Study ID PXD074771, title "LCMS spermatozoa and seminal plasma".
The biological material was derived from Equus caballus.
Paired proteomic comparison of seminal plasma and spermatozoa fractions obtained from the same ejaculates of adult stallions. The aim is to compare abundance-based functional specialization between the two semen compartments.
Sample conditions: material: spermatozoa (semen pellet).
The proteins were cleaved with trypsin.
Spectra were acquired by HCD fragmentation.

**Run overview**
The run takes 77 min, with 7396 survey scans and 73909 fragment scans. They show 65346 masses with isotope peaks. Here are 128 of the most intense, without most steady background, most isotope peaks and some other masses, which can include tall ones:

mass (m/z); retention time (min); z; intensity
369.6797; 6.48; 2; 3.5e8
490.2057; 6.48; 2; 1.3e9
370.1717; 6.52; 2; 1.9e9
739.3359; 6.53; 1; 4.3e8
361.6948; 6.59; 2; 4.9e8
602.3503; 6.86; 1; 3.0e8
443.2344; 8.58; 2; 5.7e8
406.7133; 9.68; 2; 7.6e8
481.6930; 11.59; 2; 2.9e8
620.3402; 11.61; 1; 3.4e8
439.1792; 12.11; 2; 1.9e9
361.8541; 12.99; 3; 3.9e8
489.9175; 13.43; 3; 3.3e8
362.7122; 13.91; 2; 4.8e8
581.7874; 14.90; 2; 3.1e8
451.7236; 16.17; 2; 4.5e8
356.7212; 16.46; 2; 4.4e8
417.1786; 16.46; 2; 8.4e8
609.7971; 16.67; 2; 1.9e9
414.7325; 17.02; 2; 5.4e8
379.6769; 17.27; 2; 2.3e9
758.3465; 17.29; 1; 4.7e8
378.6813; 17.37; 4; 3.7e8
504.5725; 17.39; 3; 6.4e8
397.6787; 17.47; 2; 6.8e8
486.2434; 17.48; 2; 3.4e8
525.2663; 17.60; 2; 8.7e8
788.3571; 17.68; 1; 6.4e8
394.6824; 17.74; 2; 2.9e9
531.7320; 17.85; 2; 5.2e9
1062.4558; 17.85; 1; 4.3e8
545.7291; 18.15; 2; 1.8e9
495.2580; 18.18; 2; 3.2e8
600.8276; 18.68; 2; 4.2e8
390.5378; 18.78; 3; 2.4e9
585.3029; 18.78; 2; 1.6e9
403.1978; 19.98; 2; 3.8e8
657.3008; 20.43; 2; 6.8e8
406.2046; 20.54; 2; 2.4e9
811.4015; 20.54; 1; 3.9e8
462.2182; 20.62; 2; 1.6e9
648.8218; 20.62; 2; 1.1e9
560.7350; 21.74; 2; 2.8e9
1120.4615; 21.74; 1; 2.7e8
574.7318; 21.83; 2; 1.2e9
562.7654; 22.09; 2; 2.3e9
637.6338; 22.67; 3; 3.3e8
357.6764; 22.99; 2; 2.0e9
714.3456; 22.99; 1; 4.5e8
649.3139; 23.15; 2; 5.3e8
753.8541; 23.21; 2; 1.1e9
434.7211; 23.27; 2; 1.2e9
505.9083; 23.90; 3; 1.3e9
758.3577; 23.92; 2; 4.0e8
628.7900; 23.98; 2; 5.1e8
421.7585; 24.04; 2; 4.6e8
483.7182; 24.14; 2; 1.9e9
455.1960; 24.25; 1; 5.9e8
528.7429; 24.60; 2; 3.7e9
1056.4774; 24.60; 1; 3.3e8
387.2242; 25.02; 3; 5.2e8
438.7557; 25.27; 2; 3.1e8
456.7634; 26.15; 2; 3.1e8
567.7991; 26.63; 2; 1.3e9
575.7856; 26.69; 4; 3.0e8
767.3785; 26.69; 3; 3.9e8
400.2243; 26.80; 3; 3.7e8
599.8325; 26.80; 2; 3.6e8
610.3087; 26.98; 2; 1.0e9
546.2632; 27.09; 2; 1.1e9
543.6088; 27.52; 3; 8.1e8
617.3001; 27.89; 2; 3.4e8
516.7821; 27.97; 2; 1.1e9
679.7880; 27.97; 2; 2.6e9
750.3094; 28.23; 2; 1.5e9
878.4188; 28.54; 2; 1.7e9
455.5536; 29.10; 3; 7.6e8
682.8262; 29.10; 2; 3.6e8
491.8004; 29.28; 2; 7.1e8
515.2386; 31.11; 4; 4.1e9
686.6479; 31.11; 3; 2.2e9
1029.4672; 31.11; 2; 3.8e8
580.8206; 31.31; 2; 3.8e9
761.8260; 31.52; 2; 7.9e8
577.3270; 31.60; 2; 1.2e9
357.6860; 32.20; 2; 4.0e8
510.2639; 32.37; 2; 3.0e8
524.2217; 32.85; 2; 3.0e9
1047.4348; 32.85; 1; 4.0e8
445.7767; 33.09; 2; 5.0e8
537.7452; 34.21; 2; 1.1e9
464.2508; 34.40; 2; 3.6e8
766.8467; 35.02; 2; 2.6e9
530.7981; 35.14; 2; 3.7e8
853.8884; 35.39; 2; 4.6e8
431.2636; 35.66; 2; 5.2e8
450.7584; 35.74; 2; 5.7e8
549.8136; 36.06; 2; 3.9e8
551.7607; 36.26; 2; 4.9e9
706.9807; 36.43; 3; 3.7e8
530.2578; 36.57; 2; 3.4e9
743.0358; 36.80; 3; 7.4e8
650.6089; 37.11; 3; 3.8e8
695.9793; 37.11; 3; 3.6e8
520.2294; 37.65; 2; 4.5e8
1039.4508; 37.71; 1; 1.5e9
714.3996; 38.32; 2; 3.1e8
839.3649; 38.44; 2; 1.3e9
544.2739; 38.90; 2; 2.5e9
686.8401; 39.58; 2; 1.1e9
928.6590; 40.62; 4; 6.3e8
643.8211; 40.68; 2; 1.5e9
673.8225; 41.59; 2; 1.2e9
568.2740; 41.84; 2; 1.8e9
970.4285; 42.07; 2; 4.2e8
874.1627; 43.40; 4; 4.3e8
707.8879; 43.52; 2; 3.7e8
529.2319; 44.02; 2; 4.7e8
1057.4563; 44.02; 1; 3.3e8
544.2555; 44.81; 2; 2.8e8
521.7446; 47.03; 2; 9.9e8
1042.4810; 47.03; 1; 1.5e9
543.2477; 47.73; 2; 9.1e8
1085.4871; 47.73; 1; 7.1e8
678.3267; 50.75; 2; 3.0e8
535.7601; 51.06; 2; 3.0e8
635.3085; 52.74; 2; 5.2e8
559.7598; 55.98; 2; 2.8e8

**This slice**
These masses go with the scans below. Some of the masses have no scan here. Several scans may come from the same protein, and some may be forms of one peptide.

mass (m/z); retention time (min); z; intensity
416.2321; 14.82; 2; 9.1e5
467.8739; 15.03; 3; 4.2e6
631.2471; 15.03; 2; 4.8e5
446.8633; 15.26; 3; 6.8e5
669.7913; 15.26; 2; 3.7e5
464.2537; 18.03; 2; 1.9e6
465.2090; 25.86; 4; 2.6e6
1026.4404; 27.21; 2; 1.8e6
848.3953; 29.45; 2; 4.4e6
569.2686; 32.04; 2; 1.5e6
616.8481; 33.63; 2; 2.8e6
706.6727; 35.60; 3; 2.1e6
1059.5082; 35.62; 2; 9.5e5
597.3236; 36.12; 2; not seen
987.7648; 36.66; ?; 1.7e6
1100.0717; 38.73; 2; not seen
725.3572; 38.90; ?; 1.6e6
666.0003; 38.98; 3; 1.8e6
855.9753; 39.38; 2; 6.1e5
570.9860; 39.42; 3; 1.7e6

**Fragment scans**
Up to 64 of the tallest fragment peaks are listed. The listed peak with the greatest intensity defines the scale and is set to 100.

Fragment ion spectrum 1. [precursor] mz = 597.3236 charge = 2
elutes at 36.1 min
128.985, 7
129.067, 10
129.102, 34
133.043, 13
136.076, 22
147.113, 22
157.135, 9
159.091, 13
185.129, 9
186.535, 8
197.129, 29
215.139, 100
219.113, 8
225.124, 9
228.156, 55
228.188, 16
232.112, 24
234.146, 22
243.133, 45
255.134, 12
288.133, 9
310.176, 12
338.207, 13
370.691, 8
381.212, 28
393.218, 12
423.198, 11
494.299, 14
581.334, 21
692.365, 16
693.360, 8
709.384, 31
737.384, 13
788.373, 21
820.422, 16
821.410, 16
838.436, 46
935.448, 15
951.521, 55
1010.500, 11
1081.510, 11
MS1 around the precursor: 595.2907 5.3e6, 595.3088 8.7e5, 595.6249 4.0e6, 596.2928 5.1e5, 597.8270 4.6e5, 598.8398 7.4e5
Top candidate: EILEQSLFSK (confidence 99%)
Source protein: Protein HTATIP2 (HTATIP2, A0A9L0SB13)
Fragment ions:
129.102: y1-H2O
147.113: y1
215.139: a2
225.124: b2-H2O
234.146: y2
243.133: b2
338.207: b3-H2O
381.212: y3
494.299: y4
581.334: y5
692.365: y6-NH3
709.384: y6
820.422: y7-H2O
821.410: y7-NH3
838.436: y7
951.521: y8

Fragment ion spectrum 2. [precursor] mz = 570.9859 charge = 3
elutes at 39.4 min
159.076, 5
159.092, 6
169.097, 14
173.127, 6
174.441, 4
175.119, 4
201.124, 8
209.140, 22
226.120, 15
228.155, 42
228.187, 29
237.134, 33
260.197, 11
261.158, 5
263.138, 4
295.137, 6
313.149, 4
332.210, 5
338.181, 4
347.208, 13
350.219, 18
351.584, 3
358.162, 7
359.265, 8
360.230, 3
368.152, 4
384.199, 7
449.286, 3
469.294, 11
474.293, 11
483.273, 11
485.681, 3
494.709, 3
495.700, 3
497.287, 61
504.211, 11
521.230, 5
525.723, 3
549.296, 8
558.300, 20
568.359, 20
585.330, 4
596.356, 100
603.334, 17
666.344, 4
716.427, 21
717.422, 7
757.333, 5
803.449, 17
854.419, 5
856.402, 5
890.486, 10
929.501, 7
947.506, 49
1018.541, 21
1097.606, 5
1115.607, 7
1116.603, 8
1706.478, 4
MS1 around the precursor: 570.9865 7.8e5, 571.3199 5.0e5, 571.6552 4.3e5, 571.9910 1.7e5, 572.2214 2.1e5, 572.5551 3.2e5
Top candidate: HVIFVPAGSSLEDVLK (confidence 99%)
Source protein: Transcobalamin-2 (TCN2, A0A9L0TR27)
Fragment ions:
169.097: PA internal
173.127: SL-CO internal
201.124: SL internal
209.140: a2
226.120: PAG internal
237.134: b2
260.197: y2
261.158: IF internal
313.149: PAGS internal
332.210: b3-H2O
347.208: b6^2
350.219: b3
358.162: LED internal
359.265: y3
360.230: VIF internal
469.294: a4
474.293: y4
497.287: b4
549.296: y11-H2O^2
558.300: y11^2
568.359: a5
585.330: y5-H2O
596.356: b5
603.334: y5
716.427: y6
803.449: y7
890.486: y8
929.501: y9-H2O
947.506: y9
1018.541: y10
1115.607: y11
1116.603: y11 M+1

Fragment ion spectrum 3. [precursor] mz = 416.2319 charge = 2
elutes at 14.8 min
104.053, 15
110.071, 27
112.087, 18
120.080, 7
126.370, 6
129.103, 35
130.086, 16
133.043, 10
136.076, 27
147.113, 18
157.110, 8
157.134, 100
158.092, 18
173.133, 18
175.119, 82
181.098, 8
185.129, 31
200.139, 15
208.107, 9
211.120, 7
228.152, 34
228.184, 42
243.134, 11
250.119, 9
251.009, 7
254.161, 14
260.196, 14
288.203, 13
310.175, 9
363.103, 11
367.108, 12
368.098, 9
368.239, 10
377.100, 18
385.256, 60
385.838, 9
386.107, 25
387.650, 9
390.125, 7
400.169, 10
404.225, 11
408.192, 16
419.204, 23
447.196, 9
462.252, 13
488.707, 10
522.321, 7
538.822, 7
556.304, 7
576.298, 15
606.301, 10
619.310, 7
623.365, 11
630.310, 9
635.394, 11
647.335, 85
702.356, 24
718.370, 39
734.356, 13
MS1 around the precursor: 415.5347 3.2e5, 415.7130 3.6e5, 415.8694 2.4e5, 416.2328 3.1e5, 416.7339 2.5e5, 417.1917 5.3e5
Top candidate: LAANSDLK (confidence 99%)
Source protein: ADP-dependent glucokinase (ADPGK, F6W089)
Fragment ions:
129.103: y1-H2O
130.086: y1-NH3
147.113: y1
157.134: a2
185.129: b2
260.196: y2
462.252: y4
576.298: y5
630.310: y6-NH3
647.335: y6
718.370: y7

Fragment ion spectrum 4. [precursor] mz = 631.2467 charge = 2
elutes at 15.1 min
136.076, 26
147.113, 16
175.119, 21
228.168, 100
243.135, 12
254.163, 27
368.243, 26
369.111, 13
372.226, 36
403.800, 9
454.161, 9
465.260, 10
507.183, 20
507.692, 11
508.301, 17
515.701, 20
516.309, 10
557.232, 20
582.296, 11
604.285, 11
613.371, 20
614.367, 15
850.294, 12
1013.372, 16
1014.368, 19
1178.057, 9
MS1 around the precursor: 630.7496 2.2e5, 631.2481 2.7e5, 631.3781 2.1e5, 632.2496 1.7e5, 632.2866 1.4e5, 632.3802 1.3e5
Top candidate: no peptide assigned

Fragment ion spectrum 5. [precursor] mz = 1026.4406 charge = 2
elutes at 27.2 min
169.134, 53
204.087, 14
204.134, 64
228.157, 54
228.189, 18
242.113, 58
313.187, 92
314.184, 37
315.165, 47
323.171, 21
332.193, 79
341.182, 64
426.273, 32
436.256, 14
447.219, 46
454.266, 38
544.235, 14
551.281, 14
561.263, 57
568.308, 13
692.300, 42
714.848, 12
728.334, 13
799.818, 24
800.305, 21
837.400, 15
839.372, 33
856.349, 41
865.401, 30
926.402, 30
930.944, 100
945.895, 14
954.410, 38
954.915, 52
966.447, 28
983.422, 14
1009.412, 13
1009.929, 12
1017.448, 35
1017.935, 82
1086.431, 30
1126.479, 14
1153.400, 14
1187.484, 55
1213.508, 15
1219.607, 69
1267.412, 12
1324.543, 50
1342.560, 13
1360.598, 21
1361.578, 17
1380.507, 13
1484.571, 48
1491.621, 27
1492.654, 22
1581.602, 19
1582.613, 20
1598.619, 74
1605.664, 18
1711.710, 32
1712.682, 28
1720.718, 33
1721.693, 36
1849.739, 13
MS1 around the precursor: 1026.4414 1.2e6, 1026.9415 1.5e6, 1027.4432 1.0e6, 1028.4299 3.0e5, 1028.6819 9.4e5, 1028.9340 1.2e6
Top candidate: none found

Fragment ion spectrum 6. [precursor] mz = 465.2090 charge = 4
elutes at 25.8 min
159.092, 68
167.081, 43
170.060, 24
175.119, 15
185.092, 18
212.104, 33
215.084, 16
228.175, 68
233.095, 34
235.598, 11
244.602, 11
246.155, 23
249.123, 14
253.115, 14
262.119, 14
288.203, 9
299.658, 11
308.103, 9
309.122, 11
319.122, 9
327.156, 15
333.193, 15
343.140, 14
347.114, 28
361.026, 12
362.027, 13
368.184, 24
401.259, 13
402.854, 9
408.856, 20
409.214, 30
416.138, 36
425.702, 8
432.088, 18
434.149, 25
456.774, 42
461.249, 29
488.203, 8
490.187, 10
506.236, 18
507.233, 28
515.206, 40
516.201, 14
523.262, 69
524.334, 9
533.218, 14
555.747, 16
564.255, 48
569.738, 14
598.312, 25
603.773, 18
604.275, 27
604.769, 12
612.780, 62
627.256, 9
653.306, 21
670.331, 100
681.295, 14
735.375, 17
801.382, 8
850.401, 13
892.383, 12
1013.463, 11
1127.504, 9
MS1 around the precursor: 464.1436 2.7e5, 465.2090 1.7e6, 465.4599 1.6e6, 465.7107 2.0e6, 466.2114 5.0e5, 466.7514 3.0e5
Top candidate: unassigned

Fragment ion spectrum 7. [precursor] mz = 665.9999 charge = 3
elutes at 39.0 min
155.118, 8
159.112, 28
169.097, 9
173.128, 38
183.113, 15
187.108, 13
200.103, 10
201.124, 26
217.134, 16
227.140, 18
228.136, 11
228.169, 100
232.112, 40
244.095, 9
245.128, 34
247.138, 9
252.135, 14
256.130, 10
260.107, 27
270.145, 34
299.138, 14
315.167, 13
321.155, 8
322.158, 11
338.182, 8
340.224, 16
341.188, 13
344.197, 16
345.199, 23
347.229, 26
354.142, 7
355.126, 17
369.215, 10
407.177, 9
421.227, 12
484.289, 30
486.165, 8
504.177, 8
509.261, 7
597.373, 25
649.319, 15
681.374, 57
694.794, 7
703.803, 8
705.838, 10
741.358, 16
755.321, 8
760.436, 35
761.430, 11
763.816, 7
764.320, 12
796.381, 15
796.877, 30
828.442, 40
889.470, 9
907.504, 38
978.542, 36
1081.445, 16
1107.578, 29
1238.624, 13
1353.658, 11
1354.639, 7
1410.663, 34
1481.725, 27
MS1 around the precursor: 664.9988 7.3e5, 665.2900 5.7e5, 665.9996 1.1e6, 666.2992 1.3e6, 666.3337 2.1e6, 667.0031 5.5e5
Top candidate: LSSVQAGDMEAFYLHSLK (confidence 99%)
Source protein: Transcobalamin-2 (TCN2, A0A9L0TR27)
Fragment ions:
159.112: SV-CO internal
169.097: SV-H2O internal
173.128: a2
183.113: b2-H2O
187.108: SV internal
200.103: QA internal
201.124: b2
228.136: VQ internal
244.095: AGD internal
270.145: b3-H2O
315.167: SVQ internal
338.182: LHS internal
347.229: y3
369.215: b4-H2O
484.289: y4
597.373: y5
705.838: y12^2
741.358: y13^2
760.436: y6
796.381: y14-H2O^2
796.877: y14-NH3^2
907.504: y7
978.542: y8
1107.578: y9
1238.624: y10
1353.658: y11
1410.663: y12
1481.725: y13

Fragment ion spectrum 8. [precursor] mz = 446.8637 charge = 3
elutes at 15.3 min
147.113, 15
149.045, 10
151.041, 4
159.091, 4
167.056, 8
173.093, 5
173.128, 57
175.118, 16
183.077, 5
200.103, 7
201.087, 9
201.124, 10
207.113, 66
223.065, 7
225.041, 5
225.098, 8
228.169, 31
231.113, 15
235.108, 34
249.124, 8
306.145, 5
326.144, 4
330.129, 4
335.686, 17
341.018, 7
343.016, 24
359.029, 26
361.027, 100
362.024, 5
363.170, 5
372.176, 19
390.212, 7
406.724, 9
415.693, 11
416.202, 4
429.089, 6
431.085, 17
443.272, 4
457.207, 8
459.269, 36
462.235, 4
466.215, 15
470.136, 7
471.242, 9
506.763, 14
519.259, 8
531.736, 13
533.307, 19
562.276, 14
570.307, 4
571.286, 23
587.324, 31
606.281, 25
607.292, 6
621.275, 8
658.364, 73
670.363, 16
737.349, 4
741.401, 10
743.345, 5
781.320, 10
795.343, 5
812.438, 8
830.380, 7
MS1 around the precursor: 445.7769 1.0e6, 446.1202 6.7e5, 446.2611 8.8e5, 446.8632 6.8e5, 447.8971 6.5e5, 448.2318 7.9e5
Top candidate: EFMTSHSEAGSR (confidence 99%)
Source protein: ADP-dependent glucokinase (ADPGK, F6W089)
Fragment ions:
175.118: y1
249.124: a2
363.170: y7-H2O^2
372.176: y7^2
390.212: y4
415.693: y8^2
457.207: y9-H2O^2
466.215: y9^2
519.259: y5
531.736: y10^2
606.281: y6
743.345: y7
830.380: y8
Further peaks fit a co-eluting peptide: AYAQGINR, charge 2, m/z 446.74; its peaks: b2 235.108, b3 306.145, y4 459.269, y5 587.324, y6 658.364

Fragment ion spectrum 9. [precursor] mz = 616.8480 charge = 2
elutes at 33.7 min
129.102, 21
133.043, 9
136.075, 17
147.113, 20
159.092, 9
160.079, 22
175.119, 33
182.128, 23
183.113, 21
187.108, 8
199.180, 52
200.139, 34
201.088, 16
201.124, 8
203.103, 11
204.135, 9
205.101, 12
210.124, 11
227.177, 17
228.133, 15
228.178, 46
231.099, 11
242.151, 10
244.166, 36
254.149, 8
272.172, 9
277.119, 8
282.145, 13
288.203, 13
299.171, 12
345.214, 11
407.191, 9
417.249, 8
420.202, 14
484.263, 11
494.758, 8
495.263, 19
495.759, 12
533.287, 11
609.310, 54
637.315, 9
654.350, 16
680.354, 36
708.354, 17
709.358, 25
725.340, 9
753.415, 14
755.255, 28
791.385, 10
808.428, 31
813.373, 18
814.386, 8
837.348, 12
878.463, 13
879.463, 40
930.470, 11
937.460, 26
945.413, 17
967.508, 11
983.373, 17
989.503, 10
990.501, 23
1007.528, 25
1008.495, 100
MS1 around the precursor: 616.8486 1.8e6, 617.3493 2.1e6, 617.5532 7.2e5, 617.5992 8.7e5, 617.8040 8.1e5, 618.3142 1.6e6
Top candidate: LLQGIAEYTPK (confidence 99%)
Source protein: Transcobalamin-2 (TCN2, A0A9L0TR27)
Fragment ions:
129.102: y1-H2O
136.075: immonium Y
147.113: y1
199.180: a2
227.177: b2
244.166: y2
345.214: y3
494.758: y9-H2O^2
637.315: y5
708.354: y6
878.463: y8
989.503: y9-NH3

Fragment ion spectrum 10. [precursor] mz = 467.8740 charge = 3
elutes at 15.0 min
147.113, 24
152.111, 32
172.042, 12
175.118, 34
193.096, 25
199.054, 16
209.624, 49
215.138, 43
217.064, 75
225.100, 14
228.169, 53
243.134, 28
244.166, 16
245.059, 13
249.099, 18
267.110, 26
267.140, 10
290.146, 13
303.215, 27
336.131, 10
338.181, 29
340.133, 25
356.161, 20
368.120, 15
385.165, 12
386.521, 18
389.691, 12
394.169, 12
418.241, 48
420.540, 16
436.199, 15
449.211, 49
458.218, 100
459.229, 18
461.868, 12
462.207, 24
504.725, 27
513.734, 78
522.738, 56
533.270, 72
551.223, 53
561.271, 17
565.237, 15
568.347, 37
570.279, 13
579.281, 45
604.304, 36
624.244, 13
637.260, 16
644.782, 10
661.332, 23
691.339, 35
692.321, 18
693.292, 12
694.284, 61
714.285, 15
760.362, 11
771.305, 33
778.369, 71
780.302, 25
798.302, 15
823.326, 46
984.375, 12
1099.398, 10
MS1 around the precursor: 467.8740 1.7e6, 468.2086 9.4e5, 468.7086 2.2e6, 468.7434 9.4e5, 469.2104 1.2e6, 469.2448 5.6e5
Top candidate: C(+39.99)TLEHSSADDRK (confidence 75%)
Source protein: Cysteine rich secretory protein 2 (CRISP2, F7DBP4), if the peptide is right
Fragment ions:
147.113: y1
152.111: y2^2
209.624: y3^2
215.138: TL internal
217.064: a2
225.100: HS internal
243.134: LE internal
245.059: b2
249.099: EH-H2O internal
267.110: EH internal
267.140: y4^2
303.215: y2
340.133: b3-H2O
386.521: y10^3
389.691: y7^2
418.241: y3
449.211: y8-H2O^2
458.218: y8^2
461.868: p-H2O^3
513.734: y9-H2O^2
522.738: y9^2
533.270: y4
570.279: y10-H2O^2
579.281: y10^2
604.304: y5
624.244: b5
691.339: y6
760.362: y7-H2O
778.369: y7
780.302: b7-H2O
798.302: b7
984.375: b9
1099.398: b10

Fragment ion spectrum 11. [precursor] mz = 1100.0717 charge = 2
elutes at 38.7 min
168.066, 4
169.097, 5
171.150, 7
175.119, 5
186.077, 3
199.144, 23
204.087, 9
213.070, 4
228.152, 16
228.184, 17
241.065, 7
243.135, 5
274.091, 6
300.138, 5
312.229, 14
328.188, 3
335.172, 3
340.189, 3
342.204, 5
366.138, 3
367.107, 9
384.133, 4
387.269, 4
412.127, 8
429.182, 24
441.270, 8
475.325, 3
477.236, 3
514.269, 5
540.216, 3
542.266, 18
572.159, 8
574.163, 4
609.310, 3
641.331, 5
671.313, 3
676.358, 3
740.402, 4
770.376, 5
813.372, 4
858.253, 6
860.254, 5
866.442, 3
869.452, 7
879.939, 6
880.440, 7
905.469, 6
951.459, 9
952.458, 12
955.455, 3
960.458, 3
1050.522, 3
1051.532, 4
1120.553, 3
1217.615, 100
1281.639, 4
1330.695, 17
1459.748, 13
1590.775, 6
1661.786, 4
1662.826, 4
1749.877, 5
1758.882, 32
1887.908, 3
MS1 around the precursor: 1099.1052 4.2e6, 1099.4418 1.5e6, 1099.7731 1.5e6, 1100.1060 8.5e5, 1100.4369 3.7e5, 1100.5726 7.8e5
Top candidate: VVLEPAMEIPSQTQSSDVIR (confidence 99%)
Source protein: Transcobalamin-2 (TCN2, A0A9L0TR27)
Fragment ions:
169.097: PA internal
171.150: a2
175.119: y1
199.144: b2
243.135: LE internal
300.138: PAM internal
312.229: b3
328.188: DVI internal
340.189: LEP internal
342.204: VLE internal
387.269: y3
429.182: EPAM internal
441.270: b4
542.266: PAMEI internal
609.310: y11^2
676.358: y6
740.402: b7
869.452: b8
879.939: y16^2
880.440: y16^2 M+1
905.469: y8
1050.522: y19^2
1120.553: y10
1217.615: y11
1330.695: y12
1459.748: y13
1590.775: y14
1758.882: y16
1887.908: y17

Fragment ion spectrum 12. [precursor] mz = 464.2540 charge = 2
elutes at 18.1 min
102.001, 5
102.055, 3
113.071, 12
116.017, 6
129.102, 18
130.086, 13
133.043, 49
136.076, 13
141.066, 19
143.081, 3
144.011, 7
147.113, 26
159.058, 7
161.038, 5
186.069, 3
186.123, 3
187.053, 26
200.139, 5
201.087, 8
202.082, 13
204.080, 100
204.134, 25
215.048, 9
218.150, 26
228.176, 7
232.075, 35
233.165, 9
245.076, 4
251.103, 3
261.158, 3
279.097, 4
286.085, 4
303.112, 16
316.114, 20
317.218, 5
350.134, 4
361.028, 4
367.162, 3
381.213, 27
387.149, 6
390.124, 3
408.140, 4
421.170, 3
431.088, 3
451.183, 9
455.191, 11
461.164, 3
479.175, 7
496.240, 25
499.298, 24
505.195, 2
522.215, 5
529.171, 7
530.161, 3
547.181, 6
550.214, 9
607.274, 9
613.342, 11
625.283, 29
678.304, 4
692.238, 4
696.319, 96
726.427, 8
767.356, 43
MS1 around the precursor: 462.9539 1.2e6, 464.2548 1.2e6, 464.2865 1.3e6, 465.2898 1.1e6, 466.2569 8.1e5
Top candidate: SNLNPNLR (confidence 90%)
Source protein: Transcobalamin-2 (TCN2, A0A9L0TR27)
Fragment ions:
202.082: b2
499.298: y4
613.342: y5
726.427: y6

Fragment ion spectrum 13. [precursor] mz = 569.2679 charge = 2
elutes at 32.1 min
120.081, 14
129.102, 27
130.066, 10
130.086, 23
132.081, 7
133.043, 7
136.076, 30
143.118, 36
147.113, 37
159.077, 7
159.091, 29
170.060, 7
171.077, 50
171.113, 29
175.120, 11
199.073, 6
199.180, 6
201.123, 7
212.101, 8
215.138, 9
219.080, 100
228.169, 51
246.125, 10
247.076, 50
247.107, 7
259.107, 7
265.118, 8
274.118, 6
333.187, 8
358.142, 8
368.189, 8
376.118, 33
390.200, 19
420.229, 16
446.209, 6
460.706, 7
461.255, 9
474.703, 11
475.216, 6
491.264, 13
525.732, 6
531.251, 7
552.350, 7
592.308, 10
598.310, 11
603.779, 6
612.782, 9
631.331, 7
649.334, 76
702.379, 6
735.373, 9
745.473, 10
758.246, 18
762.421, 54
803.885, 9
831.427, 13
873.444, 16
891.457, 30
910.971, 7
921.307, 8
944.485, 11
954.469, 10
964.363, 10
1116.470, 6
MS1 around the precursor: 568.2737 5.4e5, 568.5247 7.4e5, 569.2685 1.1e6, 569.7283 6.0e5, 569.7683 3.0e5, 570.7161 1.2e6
Top candidate: DMELGTAC(+57.02)LK (confidence 99%)
Source protein: Transcobalamin-2 (TCN2, A0A9L0TR27)
Fragment ions:
129.102: y1-H2O
130.086: y1-NH3
133.043: immonium C(cam)
143.118: LG-CO internal
147.113: y1
159.077: GT internal
171.113: LG internal
219.080: a2
247.076: b2
376.118: b3
420.229: y3
446.209: TAC(+57.02)L internal
491.264: y4
592.308: y5
631.331: y6-H2O
649.334: y6
762.421: y7
873.444: y8-H2O
891.457: y8

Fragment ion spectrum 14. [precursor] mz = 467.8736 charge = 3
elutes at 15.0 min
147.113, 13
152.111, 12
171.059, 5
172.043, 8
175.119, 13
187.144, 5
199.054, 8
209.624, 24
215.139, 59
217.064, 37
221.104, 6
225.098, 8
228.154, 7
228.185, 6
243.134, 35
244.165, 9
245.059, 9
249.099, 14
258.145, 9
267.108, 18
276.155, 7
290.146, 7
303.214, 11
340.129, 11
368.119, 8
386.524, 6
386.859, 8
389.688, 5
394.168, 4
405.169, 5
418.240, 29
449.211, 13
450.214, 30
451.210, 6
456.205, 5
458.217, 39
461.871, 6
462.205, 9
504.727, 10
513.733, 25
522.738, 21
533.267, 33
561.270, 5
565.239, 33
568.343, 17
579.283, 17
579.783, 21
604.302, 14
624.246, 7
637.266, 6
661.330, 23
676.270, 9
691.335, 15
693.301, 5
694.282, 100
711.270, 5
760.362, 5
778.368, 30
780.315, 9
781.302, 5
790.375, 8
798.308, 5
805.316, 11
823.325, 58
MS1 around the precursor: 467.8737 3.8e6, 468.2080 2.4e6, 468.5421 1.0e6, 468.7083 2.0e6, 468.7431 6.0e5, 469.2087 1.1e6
Top candidate: C(+39.99)TLEHSSADDRK (confidence 75%)
Source protein: Cysteine rich secretory protein 2 (CRISP2, F7DBP4), if the peptide is right
Fragment ions:
147.113: y1
152.111: y2^2
209.624: y3^2
217.064: a2
245.059: b2
303.214: y2
340.129: b3-H2O
386.524: y10^3
386.859: y10^3 M+1
389.688: y7^2
418.240: y3
449.211: y8-H2O^2
458.217: y8^2
461.871: p-H2O^3
462.205: p-H2O^3 M+1
513.733: y9-H2O^2
522.738: y9^2
533.267: y4
579.283: y10^2
579.783: y10^2 M+1
604.302: y5
624.246: b5
691.335: y6
711.270: b6
760.362: y7-H2O
778.368: y7
798.308: b7

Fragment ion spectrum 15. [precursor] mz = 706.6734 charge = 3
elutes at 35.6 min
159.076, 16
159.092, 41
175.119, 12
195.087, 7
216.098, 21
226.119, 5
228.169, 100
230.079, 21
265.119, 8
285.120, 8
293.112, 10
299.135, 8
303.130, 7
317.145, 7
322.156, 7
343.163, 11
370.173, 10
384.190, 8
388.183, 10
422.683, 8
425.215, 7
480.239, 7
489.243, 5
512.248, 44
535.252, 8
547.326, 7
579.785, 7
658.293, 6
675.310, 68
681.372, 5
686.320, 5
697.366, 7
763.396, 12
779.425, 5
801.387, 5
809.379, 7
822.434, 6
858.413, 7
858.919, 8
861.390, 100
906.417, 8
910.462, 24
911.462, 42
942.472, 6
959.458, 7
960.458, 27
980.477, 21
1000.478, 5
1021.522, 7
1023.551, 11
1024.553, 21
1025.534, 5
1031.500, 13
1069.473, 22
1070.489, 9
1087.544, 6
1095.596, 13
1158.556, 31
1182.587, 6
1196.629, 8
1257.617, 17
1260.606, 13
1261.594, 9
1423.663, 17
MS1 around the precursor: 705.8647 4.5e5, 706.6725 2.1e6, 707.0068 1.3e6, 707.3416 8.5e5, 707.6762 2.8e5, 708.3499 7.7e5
Top candidate: SAGSVVGHYTQAVWYSSYR (confidence 99%)
Source protein: Cysteine rich secretory protein 2 (CRISP2, F7DBP4)
Fragment ions:
159.076: b2
159.092: immonium W
175.119: y1
195.087: GH internal
216.098: b3
265.119: YT internal
285.120: b4-H2O
303.130: b4
384.190: b5-H2O
422.683: y6-NH3^2
425.215: y3
480.239: b10^2
512.248: y4
535.252: b11-H2O^2
579.785: b12^2
658.293: y5-NH3
675.310: y5
809.379: y13^2
858.413: b9
858.919: y14^2
861.390: y6
959.458: b10
960.458: y7
980.477: y17^2
1031.500: y8
1070.489: b11-NH3
1158.556: b12
1257.617: b13
1260.606: y10
1423.663: y11

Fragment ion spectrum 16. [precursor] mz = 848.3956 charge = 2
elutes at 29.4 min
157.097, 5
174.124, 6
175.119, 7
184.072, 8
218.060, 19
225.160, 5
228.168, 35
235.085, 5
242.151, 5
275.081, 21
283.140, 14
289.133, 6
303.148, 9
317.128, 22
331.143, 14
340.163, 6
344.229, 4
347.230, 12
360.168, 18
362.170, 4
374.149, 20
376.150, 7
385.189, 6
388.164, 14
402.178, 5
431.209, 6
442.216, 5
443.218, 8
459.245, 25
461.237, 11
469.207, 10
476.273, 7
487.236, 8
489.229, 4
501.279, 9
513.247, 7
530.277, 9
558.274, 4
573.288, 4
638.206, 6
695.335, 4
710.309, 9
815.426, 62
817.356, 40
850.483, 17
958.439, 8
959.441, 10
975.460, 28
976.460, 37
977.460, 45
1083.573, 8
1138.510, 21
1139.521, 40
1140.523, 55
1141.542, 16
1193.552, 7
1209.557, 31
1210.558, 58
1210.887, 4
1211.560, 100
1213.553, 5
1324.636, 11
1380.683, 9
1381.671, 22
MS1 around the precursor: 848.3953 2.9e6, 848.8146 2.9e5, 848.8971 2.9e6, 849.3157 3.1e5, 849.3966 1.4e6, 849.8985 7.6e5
Top candidate: VGC(+57.02)GIAYC(+57.02)PNQESLK (confidence 99%)
Source protein: Cysteine rich secretory protein 2 (CRISP2, F7DBP4)
Fragment ions:
157.097: b2
242.151: GIA internal
275.081: GC(+57.02)G internal
289.133: a3
317.128: b3
331.143: C(+57.02)GI internal
340.163: PNQ internal
347.230: y3
374.149: b4
388.164: GC(+57.02)GI internal
402.178: C(+57.02)GIA internal
459.245: y4-NH3
469.207: PNQE internal
476.273: y4
487.236: b5
530.277: a6
558.274: b6
815.426: y7
958.439: y8-NH3
975.460: y8
1138.510: y9
1209.557: y10

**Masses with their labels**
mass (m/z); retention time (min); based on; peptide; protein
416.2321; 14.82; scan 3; LAANSDLK; ADPGK
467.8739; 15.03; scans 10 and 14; C(+39.99)TLEHSSADDRK (uncertain); CRISP2, if the peptide is right
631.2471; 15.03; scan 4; no label; -
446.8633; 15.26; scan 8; EFMTSHSEAGSR; ADPGK
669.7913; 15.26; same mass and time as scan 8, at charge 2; EFMTSHSEAGSR; ADPGK
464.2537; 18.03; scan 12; SNLNPNLR; TCN2
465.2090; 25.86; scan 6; no label; -
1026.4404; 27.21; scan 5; no label; -
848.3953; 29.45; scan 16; VGC(+57.02)GIAYC(+57.02)PNQESLK; CRISP2
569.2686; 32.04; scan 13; DMELGTAC(+57.02)LK; TCN2
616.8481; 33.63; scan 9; LLQGIAEYTPK; TCN2
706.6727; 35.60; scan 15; SAGSVVGHYTQAVWYSSYR; CRISP2
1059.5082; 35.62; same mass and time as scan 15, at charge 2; SAGSVVGHYTQAVWYSSYR; CRISP2
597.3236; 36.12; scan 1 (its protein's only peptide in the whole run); EILEQSLFSK; HTATIP2 (rests on one peptide)
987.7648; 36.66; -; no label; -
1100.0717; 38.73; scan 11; VVLEPAMEIPSQTQSSDVIR; TCN2
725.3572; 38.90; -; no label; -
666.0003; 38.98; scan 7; LSSVQAGDMEAFYLHSLK; TCN2
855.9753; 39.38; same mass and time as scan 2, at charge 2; HVIFVPAGSSLEDVLK; TCN2
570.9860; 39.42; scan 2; HVIFVPAGSSLEDVLK; TCN2

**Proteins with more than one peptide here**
- Scans 2, 7, 9, 11, 12 and 13: 6 peptides of Transcobalamin-2 (TCN2, A0A9L0TR27). These scans cover residues 270-287, 419-426, 470-479, 524-543, 557-572 and 617-627 of its 639 residues.
- Scans 3 and 8: 2 peptides of ADP-dependent glucokinase (ADPGK, F6W089). These scans cover residues 167-174 and 432-443 of its 497 residues.
- Scans 15 and 16: 2 peptides of Cysteine rich secretory protein 2 (CRISP2, F7DBP4). These scans cover residues 178-211 of its 292 residues. Scans 10 and 14 may belong here too.